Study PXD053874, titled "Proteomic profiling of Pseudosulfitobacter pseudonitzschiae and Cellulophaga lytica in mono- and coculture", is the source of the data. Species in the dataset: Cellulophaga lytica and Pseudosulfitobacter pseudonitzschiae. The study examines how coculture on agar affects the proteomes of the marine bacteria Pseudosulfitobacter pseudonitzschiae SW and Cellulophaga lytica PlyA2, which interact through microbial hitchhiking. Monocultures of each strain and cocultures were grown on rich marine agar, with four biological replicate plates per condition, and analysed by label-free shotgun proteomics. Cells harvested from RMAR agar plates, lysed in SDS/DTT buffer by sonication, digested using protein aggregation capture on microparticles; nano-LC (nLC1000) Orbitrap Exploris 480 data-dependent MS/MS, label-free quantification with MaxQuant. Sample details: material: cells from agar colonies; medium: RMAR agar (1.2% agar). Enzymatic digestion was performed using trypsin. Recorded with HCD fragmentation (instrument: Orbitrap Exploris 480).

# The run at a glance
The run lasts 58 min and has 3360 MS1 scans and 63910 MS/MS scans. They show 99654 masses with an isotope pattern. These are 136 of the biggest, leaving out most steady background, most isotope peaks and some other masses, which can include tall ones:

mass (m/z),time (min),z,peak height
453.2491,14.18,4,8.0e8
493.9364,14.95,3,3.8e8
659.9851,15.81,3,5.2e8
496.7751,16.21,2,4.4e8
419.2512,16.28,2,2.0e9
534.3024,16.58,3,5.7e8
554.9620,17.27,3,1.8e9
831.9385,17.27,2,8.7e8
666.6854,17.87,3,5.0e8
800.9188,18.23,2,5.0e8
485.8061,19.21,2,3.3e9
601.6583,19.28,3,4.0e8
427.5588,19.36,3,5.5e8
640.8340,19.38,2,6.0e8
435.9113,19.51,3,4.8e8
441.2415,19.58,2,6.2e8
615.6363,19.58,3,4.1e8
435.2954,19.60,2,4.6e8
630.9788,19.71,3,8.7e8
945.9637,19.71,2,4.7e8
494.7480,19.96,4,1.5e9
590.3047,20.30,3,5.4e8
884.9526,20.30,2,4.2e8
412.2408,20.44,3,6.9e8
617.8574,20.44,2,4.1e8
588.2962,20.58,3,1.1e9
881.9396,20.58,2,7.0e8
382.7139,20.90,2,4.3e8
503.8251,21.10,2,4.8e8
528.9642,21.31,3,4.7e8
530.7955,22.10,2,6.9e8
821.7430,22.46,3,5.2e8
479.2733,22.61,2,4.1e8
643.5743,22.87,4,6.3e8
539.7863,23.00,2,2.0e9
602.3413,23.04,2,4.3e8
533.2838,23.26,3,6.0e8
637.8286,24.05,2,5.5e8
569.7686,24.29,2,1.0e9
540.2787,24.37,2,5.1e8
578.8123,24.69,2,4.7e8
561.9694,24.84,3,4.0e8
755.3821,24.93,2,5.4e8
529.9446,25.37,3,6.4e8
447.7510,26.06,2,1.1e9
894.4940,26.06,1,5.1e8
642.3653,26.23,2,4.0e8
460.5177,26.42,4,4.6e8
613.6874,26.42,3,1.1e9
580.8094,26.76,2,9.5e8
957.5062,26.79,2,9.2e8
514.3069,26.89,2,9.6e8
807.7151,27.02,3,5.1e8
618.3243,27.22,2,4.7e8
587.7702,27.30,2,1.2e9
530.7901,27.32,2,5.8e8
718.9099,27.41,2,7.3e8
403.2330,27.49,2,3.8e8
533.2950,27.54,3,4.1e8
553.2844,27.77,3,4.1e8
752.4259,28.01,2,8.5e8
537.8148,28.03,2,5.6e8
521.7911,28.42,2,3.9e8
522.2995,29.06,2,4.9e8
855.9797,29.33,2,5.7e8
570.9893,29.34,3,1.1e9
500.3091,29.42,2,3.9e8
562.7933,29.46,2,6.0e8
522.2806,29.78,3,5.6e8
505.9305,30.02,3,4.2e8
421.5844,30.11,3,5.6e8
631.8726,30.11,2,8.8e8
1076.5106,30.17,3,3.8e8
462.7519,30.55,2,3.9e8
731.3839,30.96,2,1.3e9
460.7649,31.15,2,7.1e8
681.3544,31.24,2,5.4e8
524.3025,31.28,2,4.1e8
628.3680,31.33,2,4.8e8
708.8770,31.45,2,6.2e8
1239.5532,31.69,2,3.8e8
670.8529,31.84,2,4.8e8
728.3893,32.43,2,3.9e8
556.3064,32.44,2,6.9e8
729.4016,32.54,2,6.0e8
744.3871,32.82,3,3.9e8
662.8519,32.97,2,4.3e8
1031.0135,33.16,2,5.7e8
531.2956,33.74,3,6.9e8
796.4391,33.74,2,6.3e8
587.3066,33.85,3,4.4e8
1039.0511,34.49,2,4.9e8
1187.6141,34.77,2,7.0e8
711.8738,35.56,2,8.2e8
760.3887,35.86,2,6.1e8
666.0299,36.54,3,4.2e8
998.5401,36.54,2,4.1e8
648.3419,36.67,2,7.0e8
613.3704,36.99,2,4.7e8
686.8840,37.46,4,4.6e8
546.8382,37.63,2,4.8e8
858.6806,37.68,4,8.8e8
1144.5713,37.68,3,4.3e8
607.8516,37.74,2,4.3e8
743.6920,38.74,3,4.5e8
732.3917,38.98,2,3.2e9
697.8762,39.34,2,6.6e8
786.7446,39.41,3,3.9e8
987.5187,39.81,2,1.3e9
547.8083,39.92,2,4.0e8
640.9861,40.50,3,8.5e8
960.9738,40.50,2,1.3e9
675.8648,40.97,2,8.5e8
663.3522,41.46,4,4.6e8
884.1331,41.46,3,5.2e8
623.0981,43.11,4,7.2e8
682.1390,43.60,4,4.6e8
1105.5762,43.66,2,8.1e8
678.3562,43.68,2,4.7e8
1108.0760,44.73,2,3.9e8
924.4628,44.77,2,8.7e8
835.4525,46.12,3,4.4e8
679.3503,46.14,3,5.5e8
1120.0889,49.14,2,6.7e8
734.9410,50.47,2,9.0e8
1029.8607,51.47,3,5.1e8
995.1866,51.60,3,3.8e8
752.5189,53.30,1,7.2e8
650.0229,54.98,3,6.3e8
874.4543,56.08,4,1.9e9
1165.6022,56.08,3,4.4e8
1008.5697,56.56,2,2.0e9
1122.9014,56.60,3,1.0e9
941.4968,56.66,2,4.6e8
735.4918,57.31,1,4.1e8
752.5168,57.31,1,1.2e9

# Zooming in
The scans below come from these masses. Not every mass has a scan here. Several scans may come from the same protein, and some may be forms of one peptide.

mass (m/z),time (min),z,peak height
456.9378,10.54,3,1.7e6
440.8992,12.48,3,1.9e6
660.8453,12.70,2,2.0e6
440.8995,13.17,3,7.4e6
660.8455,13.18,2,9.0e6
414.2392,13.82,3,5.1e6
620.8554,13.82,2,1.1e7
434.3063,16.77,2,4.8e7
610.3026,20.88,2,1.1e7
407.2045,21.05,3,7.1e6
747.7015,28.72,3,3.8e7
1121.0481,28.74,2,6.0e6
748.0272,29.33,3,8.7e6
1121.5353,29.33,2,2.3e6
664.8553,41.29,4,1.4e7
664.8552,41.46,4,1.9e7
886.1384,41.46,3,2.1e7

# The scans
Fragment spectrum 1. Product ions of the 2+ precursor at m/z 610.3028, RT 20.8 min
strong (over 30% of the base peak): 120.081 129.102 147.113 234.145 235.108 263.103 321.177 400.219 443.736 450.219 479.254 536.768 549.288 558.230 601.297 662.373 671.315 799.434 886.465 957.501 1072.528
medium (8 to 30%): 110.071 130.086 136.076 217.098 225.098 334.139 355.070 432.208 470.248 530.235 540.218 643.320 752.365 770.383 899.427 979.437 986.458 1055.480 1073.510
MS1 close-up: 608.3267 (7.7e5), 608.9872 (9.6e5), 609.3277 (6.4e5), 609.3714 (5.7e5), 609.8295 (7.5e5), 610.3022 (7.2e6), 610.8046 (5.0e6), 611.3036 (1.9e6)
Possible identities:
1) FDASHLVESSK - 0.99
Marked peaks: 147.11 y1, 234.15 y2, 321.18 y3, 450.22 y4, 549.29 y5, 662.37 y6, 799.43 y7, 400.22 y7²⁺, 886.47 y8, 443.74 y8²⁺, 957.50 y9, 479.25 y9²⁺, 1072.53 y10, 536.77 y10²⁺, 263.10 b2, 334.14 b3, 558.23 b5, 671.32 b6, 770.38 b7, 899.43 b8, 986.46 b9, 129.10 y1-H2O, 130.09 y1-NH3, 432.21 y4-H2O, 470.25 y9-H2O²⁺, 540.22 b5-H2O, 1055.48 b10-H2O, 235.11 a2, 530.24 a5, 643.32 a6, 601.30 precursor-H2O²⁺, 225.10 int(SH), 110.07 immonium H, 120.08 immonium F

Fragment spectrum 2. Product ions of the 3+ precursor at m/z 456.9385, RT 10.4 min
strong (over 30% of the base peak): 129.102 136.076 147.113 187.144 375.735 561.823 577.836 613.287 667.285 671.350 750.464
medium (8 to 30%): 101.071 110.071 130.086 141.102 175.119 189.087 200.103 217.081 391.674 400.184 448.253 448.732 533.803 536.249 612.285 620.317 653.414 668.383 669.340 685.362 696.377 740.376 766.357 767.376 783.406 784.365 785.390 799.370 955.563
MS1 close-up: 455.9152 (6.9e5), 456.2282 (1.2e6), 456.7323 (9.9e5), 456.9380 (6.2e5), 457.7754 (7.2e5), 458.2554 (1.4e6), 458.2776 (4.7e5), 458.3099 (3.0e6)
Possible identities:
1) TIAQLQGREPKK - 0.70
2) something unlisted - 0.30
Marked peaks: 147.11 y1, 955.56 y8, 577.84 y10²⁺, 129.10 y1-H2O, 130.09 y1-NH3, 533.80 y9-NH3²⁺, 187.14 a2, 101.07 immonium Q

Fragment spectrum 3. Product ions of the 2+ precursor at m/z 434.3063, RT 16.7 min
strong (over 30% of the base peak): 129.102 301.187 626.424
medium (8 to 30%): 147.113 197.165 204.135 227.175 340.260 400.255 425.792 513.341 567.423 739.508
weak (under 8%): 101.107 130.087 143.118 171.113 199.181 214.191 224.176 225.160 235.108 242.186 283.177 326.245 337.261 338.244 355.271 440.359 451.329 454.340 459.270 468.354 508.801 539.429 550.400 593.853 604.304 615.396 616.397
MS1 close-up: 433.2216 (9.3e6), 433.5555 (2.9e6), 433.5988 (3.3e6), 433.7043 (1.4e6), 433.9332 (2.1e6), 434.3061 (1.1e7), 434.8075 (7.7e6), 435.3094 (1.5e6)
Possible identities:
1) KIIIVPGK - 0.99
Marked peaks: 147.11 y1, 204.14 y2, 301.19 y3, 400.26 y4, 513.34 y5, 626.42 y6, 739.51 y7, 242.19 b2, 355.27 b3, 468.35 b4, 567.42 b5, 129.10 y1-H2O, 130.09 y1-NH3, 283.18 y3-H2O, 224.18 b2-H2O, 225.16 b2-NH3, 337.26 b3-H2O, 338.24 b3-NH3, 451.33 b4-NH3, 550.40 b5-NH3, 101.11 a1, 214.19 a2, 440.36 a4, 539.43 a5, 425.79 precursor-NH3²⁺, 199.18 int(II-CO), 227.18 int(II), 326.25 int(IIV), 340.26 int(III)

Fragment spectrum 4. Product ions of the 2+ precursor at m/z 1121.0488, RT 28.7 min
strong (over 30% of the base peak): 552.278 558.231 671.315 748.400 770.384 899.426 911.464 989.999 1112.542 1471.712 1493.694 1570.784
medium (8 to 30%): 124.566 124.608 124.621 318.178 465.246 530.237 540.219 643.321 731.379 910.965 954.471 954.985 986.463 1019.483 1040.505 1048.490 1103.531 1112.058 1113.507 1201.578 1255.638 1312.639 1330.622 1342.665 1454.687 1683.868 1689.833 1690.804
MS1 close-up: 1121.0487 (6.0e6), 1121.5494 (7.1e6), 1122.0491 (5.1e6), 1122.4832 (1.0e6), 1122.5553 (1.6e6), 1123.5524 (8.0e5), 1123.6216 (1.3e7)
Relative to scan 1, this peptide measures about 1021.49 Da heavier. Recurring here: scan 1's b5, b6, b7, b8 and b9. Moved by the same mass: scan 1's y2 to 1255.64 (y11 here), y3 to 1342.67 (y12 here), y4 to 1471.71 (y13 here), y5 to 1570.78 (y14 here), y6 to 1683.87 (y15 here).
Possible identities:
1) FDASHLVESSKEYPVSFNGK - 0.99
Marked peaks: 318.18 y3, 465.25 y4, 552.28 y5, 748.40 y7, 911.46 y8, 1040.51 y9, 1255.64 y11, 1342.67 y12, 1471.71 y13, 1570.78 y14, 1683.87 y15, 910.97 y16²⁺, 954.47 y17²⁺, 990.00 y18²⁺, 558.23 b5, 671.32 b6, 770.38 b7, 899.43 b8, 986.46 b9, 1201.58 b11, 1330.62 b12, 1493.69 b13, 1019.48 b18²⁺, 731.38 y7-NH3, 1454.69 y13-NH3, 540.22 b5-H2O, 530.24 a5, 643.32 a6, 1112.54 precursor-NH3²⁺

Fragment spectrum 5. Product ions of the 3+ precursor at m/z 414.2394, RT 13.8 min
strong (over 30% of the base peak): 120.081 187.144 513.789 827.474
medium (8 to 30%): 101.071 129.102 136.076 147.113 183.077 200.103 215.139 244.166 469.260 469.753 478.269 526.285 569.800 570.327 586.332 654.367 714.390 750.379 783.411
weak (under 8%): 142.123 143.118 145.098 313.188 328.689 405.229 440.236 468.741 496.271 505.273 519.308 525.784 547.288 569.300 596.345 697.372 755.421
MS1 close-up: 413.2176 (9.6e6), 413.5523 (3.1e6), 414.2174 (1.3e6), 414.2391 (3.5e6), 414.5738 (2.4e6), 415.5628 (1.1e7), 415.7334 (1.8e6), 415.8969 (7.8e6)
Possible identities:
1) TIAQLQGREPK - 0.99
Marked peaks: 147.11 y1, 244.17 y2, 586.33 y5, 714.39 y6, 827.47 y7, 478.27 y8²⁺, 513.79 y9²⁺, 570.33 y10²⁺, 215.14 b2, 129.10 y1-H2O, 569.30 y5-NH3, 469.26 y8-H2O²⁺, 469.75 y8-NH3²⁺, 505.27 y9-NH3²⁺, 187.14 a2, 200.10 int(AQ), 313.19 int(IAQ), 101.07 immonium Q

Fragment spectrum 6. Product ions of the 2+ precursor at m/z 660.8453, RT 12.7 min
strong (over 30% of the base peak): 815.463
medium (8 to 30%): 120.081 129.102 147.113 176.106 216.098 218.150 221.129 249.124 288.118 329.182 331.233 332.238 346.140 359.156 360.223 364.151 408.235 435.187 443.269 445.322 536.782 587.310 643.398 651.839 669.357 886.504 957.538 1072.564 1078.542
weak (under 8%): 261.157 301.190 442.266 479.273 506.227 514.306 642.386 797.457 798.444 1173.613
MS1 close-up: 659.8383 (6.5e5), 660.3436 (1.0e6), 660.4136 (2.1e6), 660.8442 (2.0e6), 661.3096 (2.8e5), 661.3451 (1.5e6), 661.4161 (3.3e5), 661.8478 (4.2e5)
Possible identities:
1) FTDAAPTKDNLK - 0.99
Marked peaks: 147.11 y1, 815.46 y7, 408.24 y7²⁺, 886.50 y8, 957.54 y9, 479.27 y9²⁺, 1072.56 y10, 536.78 y10²⁺, 1173.61 y11, 587.31 y11²⁺, 249.12 b2, 364.15 b3, 435.19 b4, 506.23 b5, 129.10 y1-H2O, 797.46 y7-H2O, 798.44 y7-NH3, 346.14 b3-H2O, 221.13 a2, 651.84 precursor-H2O²⁺, 288.12 int(TDA), 359.16 int(TDAA), 669.36 int(PTKDNL), 120.08 immonium F

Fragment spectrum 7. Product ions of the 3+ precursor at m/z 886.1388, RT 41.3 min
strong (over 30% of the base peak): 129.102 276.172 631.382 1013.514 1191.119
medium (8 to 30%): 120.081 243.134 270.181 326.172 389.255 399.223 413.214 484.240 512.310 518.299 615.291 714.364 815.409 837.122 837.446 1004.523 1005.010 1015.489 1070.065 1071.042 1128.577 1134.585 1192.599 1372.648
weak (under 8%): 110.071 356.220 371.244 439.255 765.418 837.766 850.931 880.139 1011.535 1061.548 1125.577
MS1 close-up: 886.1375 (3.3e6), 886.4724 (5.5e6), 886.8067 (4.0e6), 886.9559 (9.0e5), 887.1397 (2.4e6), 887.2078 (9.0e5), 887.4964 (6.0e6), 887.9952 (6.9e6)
Possible identities:
1) FKLELPLDLSKDEIEATVMAHEK - 0.99
Marked peaks: 413.21 y3, 615.29 y5, 714.36 y6, 815.41 y7, 1015.49 y9, 1128.58 y10, 1372.65 y12, 850.93 y15²⁺, 1013.51 y18²⁺, 1070.07 y19²⁺, 1134.59 y20²⁺, 276.17 b2, 389.26 b3, 518.30 b4, 631.38 b5, 1191.12 b21²⁺, 129.10 y1-H2O, 1005.01 y18-NH3²⁺, 1061.55 y19-NH3²⁺, 1125.58 y20-H2O²⁺, 371.24 b3-H2O, 880.14 precursor-H2O³⁺, 243.13 int(LE), 326.17 int(PLD), 356.22 int(LEL), 439.26 int(LPLD), 110.07 immonium H, 120.08 immonium F

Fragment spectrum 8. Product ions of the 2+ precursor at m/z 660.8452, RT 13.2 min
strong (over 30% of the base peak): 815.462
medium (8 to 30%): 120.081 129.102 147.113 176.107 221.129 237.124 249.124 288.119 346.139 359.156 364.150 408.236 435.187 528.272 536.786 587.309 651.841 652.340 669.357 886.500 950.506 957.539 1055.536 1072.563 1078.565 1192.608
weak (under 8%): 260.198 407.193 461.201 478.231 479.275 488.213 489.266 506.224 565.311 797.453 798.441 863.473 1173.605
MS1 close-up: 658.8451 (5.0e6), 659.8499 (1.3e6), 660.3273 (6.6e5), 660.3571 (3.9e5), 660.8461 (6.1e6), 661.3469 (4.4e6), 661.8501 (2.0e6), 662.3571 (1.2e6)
The same precursor as scan 6. Recurring here: scan 6's y7²⁺, y8, y9, y9²⁺, y10, y10²⁺, y11 and y11²⁺.
Possible identities:
1) FTDAAPTKDNLK - 0.99
Marked peaks: 147.11 y1, 260.20 y2, 489.27 y4, 815.46 y7, 408.24 y7²⁺, 886.50 y8, 957.54 y9, 479.28 y9²⁺, 1072.56 y10, 536.79 y10²⁺, 1173.61 y11, 587.31 y11²⁺, 249.12 b2, 364.15 b3, 435.19 b4, 506.22 b5, 129.10 y1-H2O, 797.45 y7-H2O, 798.44 y7-NH3, 1055.54 y10-NH3, 528.27 y10-NH3²⁺, 346.14 b3-H2O, 488.21 b5-H2O, 221.13 a2, 407.19 a4, 478.23 a5, 651.84 precursor-H2O²⁺, 288.12 int(TDA), 359.16 int(TDAA), 669.36 int(PTKDNL), 120.08 immonium F

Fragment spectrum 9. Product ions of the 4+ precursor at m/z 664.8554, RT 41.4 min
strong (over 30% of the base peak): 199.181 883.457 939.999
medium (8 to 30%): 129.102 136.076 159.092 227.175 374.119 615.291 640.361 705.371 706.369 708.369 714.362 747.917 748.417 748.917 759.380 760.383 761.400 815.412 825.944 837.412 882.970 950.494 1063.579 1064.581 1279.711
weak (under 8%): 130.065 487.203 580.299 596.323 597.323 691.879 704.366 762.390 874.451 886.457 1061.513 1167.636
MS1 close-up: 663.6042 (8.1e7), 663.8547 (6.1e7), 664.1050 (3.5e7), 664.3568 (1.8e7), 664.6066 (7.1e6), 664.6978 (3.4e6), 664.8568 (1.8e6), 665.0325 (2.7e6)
The same neutral mass as scan 7, at another charge and at about the same time. The peaks in common include that scan's y5, y6 and y7.
Possible identities:
1) FKLELPLDLSKDEIEATVMAHEK - 0.60
2) something unlisted - 0.40
Marked peaks: 615.29 y5, 714.36 y6, 815.41 y7, 886.46 y8, 129.10 y1-H2O, 691.88 b12-NH3²⁺

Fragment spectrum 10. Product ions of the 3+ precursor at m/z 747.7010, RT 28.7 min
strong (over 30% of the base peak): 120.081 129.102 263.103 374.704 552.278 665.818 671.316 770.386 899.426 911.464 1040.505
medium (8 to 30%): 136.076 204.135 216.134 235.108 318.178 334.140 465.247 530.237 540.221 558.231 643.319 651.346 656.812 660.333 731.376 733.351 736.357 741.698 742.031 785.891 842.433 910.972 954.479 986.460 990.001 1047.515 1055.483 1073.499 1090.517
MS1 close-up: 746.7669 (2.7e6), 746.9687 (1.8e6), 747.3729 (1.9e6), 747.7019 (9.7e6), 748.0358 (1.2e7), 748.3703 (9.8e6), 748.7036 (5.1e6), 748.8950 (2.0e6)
The same neutral mass as scan 4, in a different charge state and at about the same time. Shared peaks include that scan's y3, y4, y5, y8, y9, y16²⁺, y17²⁺ and y18²⁺.
Possible identities:
1) FDASHLVESSKEYPVSFNGK - 0.99
Marked peaks: 204.14 y2, 318.18 y3, 465.25 y4, 552.28 y5, 651.35 y6, 374.70 y7²⁺, 911.46 y8, 1040.51 y9, 736.36 y13²⁺, 785.89 y14²⁺, 842.43 y15²⁺, 910.97 y16²⁺, 954.48 y17²⁺, 990.00 y18²⁺, 660.33 y18³⁺, 1047.52 y19²⁺, 263.10 b2, 334.14 b3, 558.23 b5, 671.32 b6, 770.39 b7, 899.43 b8, 986.46 b9, 1073.50 b10, 665.82 b12²⁺, 129.10 y1-H2O, 731.38 y7-NH3, 540.22 b5-H2O, 1055.48 b10-H2O, 656.81 b12-H2O²⁺, 235.11 a2, 530.24 a5, 643.32 a6, 741.70 precursor-H2O³⁺, 742.03 precursor-NH3³⁺, 216.13 int(SK), 120.08 immonium F, 136.08 immonium Y

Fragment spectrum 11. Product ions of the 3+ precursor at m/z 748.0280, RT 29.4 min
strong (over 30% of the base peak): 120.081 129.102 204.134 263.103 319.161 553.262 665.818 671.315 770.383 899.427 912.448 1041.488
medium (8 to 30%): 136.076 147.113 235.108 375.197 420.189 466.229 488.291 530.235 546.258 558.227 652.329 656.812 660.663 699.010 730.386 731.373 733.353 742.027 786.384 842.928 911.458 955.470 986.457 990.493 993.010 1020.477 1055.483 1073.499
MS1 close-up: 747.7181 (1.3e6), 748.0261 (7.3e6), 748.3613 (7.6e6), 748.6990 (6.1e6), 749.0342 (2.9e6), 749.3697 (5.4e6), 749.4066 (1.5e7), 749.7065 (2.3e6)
Compared with scan 4, this peptide measures about 0.98 Da heavier. Recurring here: that scan's b5, b6, b7, b8 and b9. Shifted by that mass: scan 4's y3 to 319.16, y4 to 466.23, y5 to 553.26, y8 to 912.45, y9 to 1041.49.
Possible identities:
1) FDASHLVESSKEYPVSFN[Deamidated]GK - 0.99
Marked peaks: 147.11 y1, 204.13 y2, 319.16 y3, 466.23 y4, 553.26 y5, 652.33 y6, 375.20 y7²⁺, 912.45 y8, 1041.49 y9, 786.38 y14²⁺, 842.93 y15²⁺, 911.46 y16²⁺, 990.49 y18²⁺, 660.66 y18³⁺, 699.01 y19³⁺, 263.10 b2, 558.23 b5, 671.32 b6, 770.38 b7, 899.43 b8, 986.46 b9, 1073.50 b10, 665.82 b12²⁺, 129.10 y1-H2O, 731.37 y7-H2O, 1055.48 b10-H2O, 656.81 b12-H2O²⁺, 235.11 a2, 530.24 a5, 742.03 precursor-H2O³⁺, 546.26 int(PVSFN[Deamidated]), 120.08 immonium F, 136.08 immonium Y

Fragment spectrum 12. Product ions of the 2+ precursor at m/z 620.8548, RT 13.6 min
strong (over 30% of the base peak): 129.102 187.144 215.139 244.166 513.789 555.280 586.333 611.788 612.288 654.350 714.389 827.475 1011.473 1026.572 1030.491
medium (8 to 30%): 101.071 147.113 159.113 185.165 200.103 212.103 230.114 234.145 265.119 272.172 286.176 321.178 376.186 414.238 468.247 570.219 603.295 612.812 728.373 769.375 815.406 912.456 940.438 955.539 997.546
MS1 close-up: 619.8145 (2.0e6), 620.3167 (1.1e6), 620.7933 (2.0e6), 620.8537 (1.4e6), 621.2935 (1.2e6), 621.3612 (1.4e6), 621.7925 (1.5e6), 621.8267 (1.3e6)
The same neutral mass as scan 5, in a different charge state and at about the same time. The peaks in common include that scan's b2, y1, y2, y5, y6, y7 and y9²⁺.
Possible identities:
1) TIAQLQGREPK - 0.99
Marked peaks: 147.11 y1, 244.17 y2, 586.33 y5, 714.39 y6, 827.48 y7, 955.54 y8, 1026.57 y9, 513.79 y9²⁺, 215.14 b2, 286.18 b3, 414.24 b4, 997.55 b9, 129.10 y1-H2O, 187.14 a2, 200.10 int(AQ), 101.07 immonium Q

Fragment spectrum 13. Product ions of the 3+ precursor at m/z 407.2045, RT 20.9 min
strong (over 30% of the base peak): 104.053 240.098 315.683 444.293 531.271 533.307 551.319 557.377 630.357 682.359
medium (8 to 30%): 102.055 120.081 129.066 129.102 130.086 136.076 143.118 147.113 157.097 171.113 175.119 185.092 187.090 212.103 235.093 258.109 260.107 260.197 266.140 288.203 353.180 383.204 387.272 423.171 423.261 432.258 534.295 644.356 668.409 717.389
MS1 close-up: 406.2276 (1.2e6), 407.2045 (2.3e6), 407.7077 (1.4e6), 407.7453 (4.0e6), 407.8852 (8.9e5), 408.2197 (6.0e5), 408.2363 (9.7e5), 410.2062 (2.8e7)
Possible identities:
1) FDASHLVESSK - 0.60
2) something unlisted - 0.40
Marked peaks: 147.11 y1, 129.10 y1-H2O, 130.09 y1-NH3, 531.27 y5-H2O, 266.14 y5-H2O²⁺, 644.36 y6-H2O, 102.06 immonium E, 120.08 immonium F

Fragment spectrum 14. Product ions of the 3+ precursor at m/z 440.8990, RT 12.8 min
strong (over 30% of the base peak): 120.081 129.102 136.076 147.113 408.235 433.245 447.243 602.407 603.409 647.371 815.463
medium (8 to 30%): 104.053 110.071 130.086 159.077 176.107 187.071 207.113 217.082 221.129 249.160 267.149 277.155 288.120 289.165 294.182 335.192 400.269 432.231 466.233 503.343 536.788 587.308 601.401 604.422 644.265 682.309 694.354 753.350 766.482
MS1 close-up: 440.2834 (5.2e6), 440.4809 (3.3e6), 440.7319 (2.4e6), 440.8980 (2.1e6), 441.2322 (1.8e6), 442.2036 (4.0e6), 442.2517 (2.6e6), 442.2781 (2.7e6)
The same neutral mass as scan 8, in a different charge state and at about the same time. Recurring here: scan 8's y1, y7, y7²⁺, y10²⁺ and y11²⁺.
Possible identities:
1) FTDAAPTKDNLK - 0.90
Marked peaks: 147.11 y1, 815.46 y7, 408.24 y7²⁺, 536.79 y10²⁺, 587.31 y11²⁺, 129.10 y1-H2O, 130.09 y1-NH3, 221.13 a2, 288.12 int(TDA), 120.08 immonium F

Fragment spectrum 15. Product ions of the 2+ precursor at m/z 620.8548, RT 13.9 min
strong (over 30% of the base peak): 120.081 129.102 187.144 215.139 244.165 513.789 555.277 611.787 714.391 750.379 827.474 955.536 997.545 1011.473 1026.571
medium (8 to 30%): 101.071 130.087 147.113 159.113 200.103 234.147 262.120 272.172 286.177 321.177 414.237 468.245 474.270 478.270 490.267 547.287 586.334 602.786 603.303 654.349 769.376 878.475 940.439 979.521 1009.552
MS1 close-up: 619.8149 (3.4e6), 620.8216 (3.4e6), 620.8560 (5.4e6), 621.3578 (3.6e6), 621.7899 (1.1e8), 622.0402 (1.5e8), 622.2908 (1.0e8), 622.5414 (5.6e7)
The same precursor as scan 12 and at about the same time. Shared peaks include that scan's y1, y2, y5, y6, y7, y8, y9 and y9²⁺.
Possible identities:
1) TIAQLQGREPK - 0.99
Marked peaks: 147.11 y1, 244.17 y2, 586.33 y5, 714.39 y6, 827.47 y7, 955.54 y8, 478.27 y8²⁺, 1026.57 y9, 513.79 y9²⁺, 215.14 b2, 286.18 b3, 414.24 b4, 997.55 b9, 129.10 y1-H2O, 130.09 y1-NH3, 1009.55 y9-NH3, 490.27 b9-H2O²⁺, 187.14 a2, 200.10 int(AQ), 101.07 immonium Q

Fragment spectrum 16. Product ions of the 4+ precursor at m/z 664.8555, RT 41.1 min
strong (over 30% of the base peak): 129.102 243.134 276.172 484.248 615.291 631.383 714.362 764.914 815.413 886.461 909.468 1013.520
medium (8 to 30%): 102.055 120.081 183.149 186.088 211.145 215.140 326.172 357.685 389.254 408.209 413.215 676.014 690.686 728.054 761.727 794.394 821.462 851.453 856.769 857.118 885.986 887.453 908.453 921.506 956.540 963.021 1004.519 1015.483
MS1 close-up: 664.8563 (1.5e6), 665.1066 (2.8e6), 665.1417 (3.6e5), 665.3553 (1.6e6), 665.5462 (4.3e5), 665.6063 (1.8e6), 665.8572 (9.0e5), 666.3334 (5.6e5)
Same neutral mass as scan 7, in a different charge state and at about the same time. Shared peaks include scan 7's b3, b5, y3, y5, y6, y7, y9 and y18²⁺.
Possible identities:
1) FKLELPLDLSKDEIEATVMAHEK - 0.99
Marked peaks: 413.22 y3, 484.25 y4, 615.29 y5, 714.36 y6, 357.69 y6²⁺, 815.41 y7, 408.21 y7²⁺, 886.46 y8, 1015.48 y9, 794.39 y14²⁺, 908.45 y16²⁺, 1013.52 y18²⁺, 676.01 y18³⁺, 276.17 b2, 389.25 b3, 631.38 b5, 956.54 b8, 764.91 b13²⁺, 821.46 b14²⁺, 885.99 b15²⁺, 921.51 b16²⁺, 129.10 y1-H2O, 1004.52 y18-H2O²⁺, 963.02 b17-H2O²⁺, 183.15 int(LP-CO), 211.15 int(LP), 215.14 int(LE-CO), 243.13 int(LE), 326.17 int(PLD), 102.06 immonium E, 120.08 immonium F

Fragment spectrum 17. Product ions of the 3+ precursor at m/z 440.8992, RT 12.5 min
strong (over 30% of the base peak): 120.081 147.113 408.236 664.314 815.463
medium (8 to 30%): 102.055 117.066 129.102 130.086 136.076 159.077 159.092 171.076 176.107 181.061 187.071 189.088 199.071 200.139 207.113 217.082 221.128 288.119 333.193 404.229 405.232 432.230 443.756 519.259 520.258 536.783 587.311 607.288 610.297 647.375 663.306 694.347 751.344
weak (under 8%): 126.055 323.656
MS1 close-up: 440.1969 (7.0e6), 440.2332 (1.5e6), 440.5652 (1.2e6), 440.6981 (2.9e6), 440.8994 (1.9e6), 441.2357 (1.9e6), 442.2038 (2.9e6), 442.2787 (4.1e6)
The same neutral mass as scan 8, at another charge. Recurring here: scan 8's y1, y7, y7²⁺, y10²⁺ and y11²⁺.
Possible identities:
1) FTDAAPTKDNLK - 0.90
Marked peaks: 147.11 y1, 815.46 y7, 408.24 y7²⁺, 443.76 y8²⁺, 536.78 y10²⁺, 587.31 y11²⁺, 129.10 y1-H2O, 130.09 y1-NH3, 221.13 a2, 288.12 int(TDA), 120.08 immonium F

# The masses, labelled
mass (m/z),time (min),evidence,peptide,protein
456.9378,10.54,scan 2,TIAQLQGREPKK (uncertain),"leuS, if the peptide is right"
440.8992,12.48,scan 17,FTDAAPTKDNLK,leuS
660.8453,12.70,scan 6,FTDAAPTKDNLK,leuS
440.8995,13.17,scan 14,FTDAAPTKDNLK,leuS
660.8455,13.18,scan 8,FTDAAPTKDNLK,leuS
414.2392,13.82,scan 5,TIAQLQGREPK,leuS
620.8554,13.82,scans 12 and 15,TIAQLQGREPK,leuS
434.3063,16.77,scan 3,KIIIVPGK,leuS
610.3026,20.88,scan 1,FDASHLVESSK,leuS
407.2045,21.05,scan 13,FDASHLVESSK (uncertain),"leuS, if the peptide is right"
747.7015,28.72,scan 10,FDASHLVESSKEYPVSFNGK,leuS
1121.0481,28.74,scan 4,FDASHLVESSKEYPVSFNGK,leuS
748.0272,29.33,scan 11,FDASHLVESSKEYPVSFN[Deamidated]GK,leuS
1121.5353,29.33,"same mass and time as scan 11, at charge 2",FDASHLVESSKEYPVSFN[Deamidated]GK,leuS
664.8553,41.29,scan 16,FKLELPLDLSKDEIEATVMAHEK,leuS
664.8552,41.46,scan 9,FKLELPLDLSKDEIEATVMAHEK (uncertain),"leuS, if the peptide is right"
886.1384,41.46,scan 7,FKLELPLDLSKDEIEATVMAHEK,leuS

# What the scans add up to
- Scans 1, 3, 4, 5, 6, 7, 8, 10, 11, 12, 14, 15, 16 and 17: 6 peptides of Leucine--tRNA ligase (leuS, F0RDI9). These scans cover residues 858-869, 948-967 and 970-1011 of its 1017 residues. Scans 2, 9 and 13 may belong here too.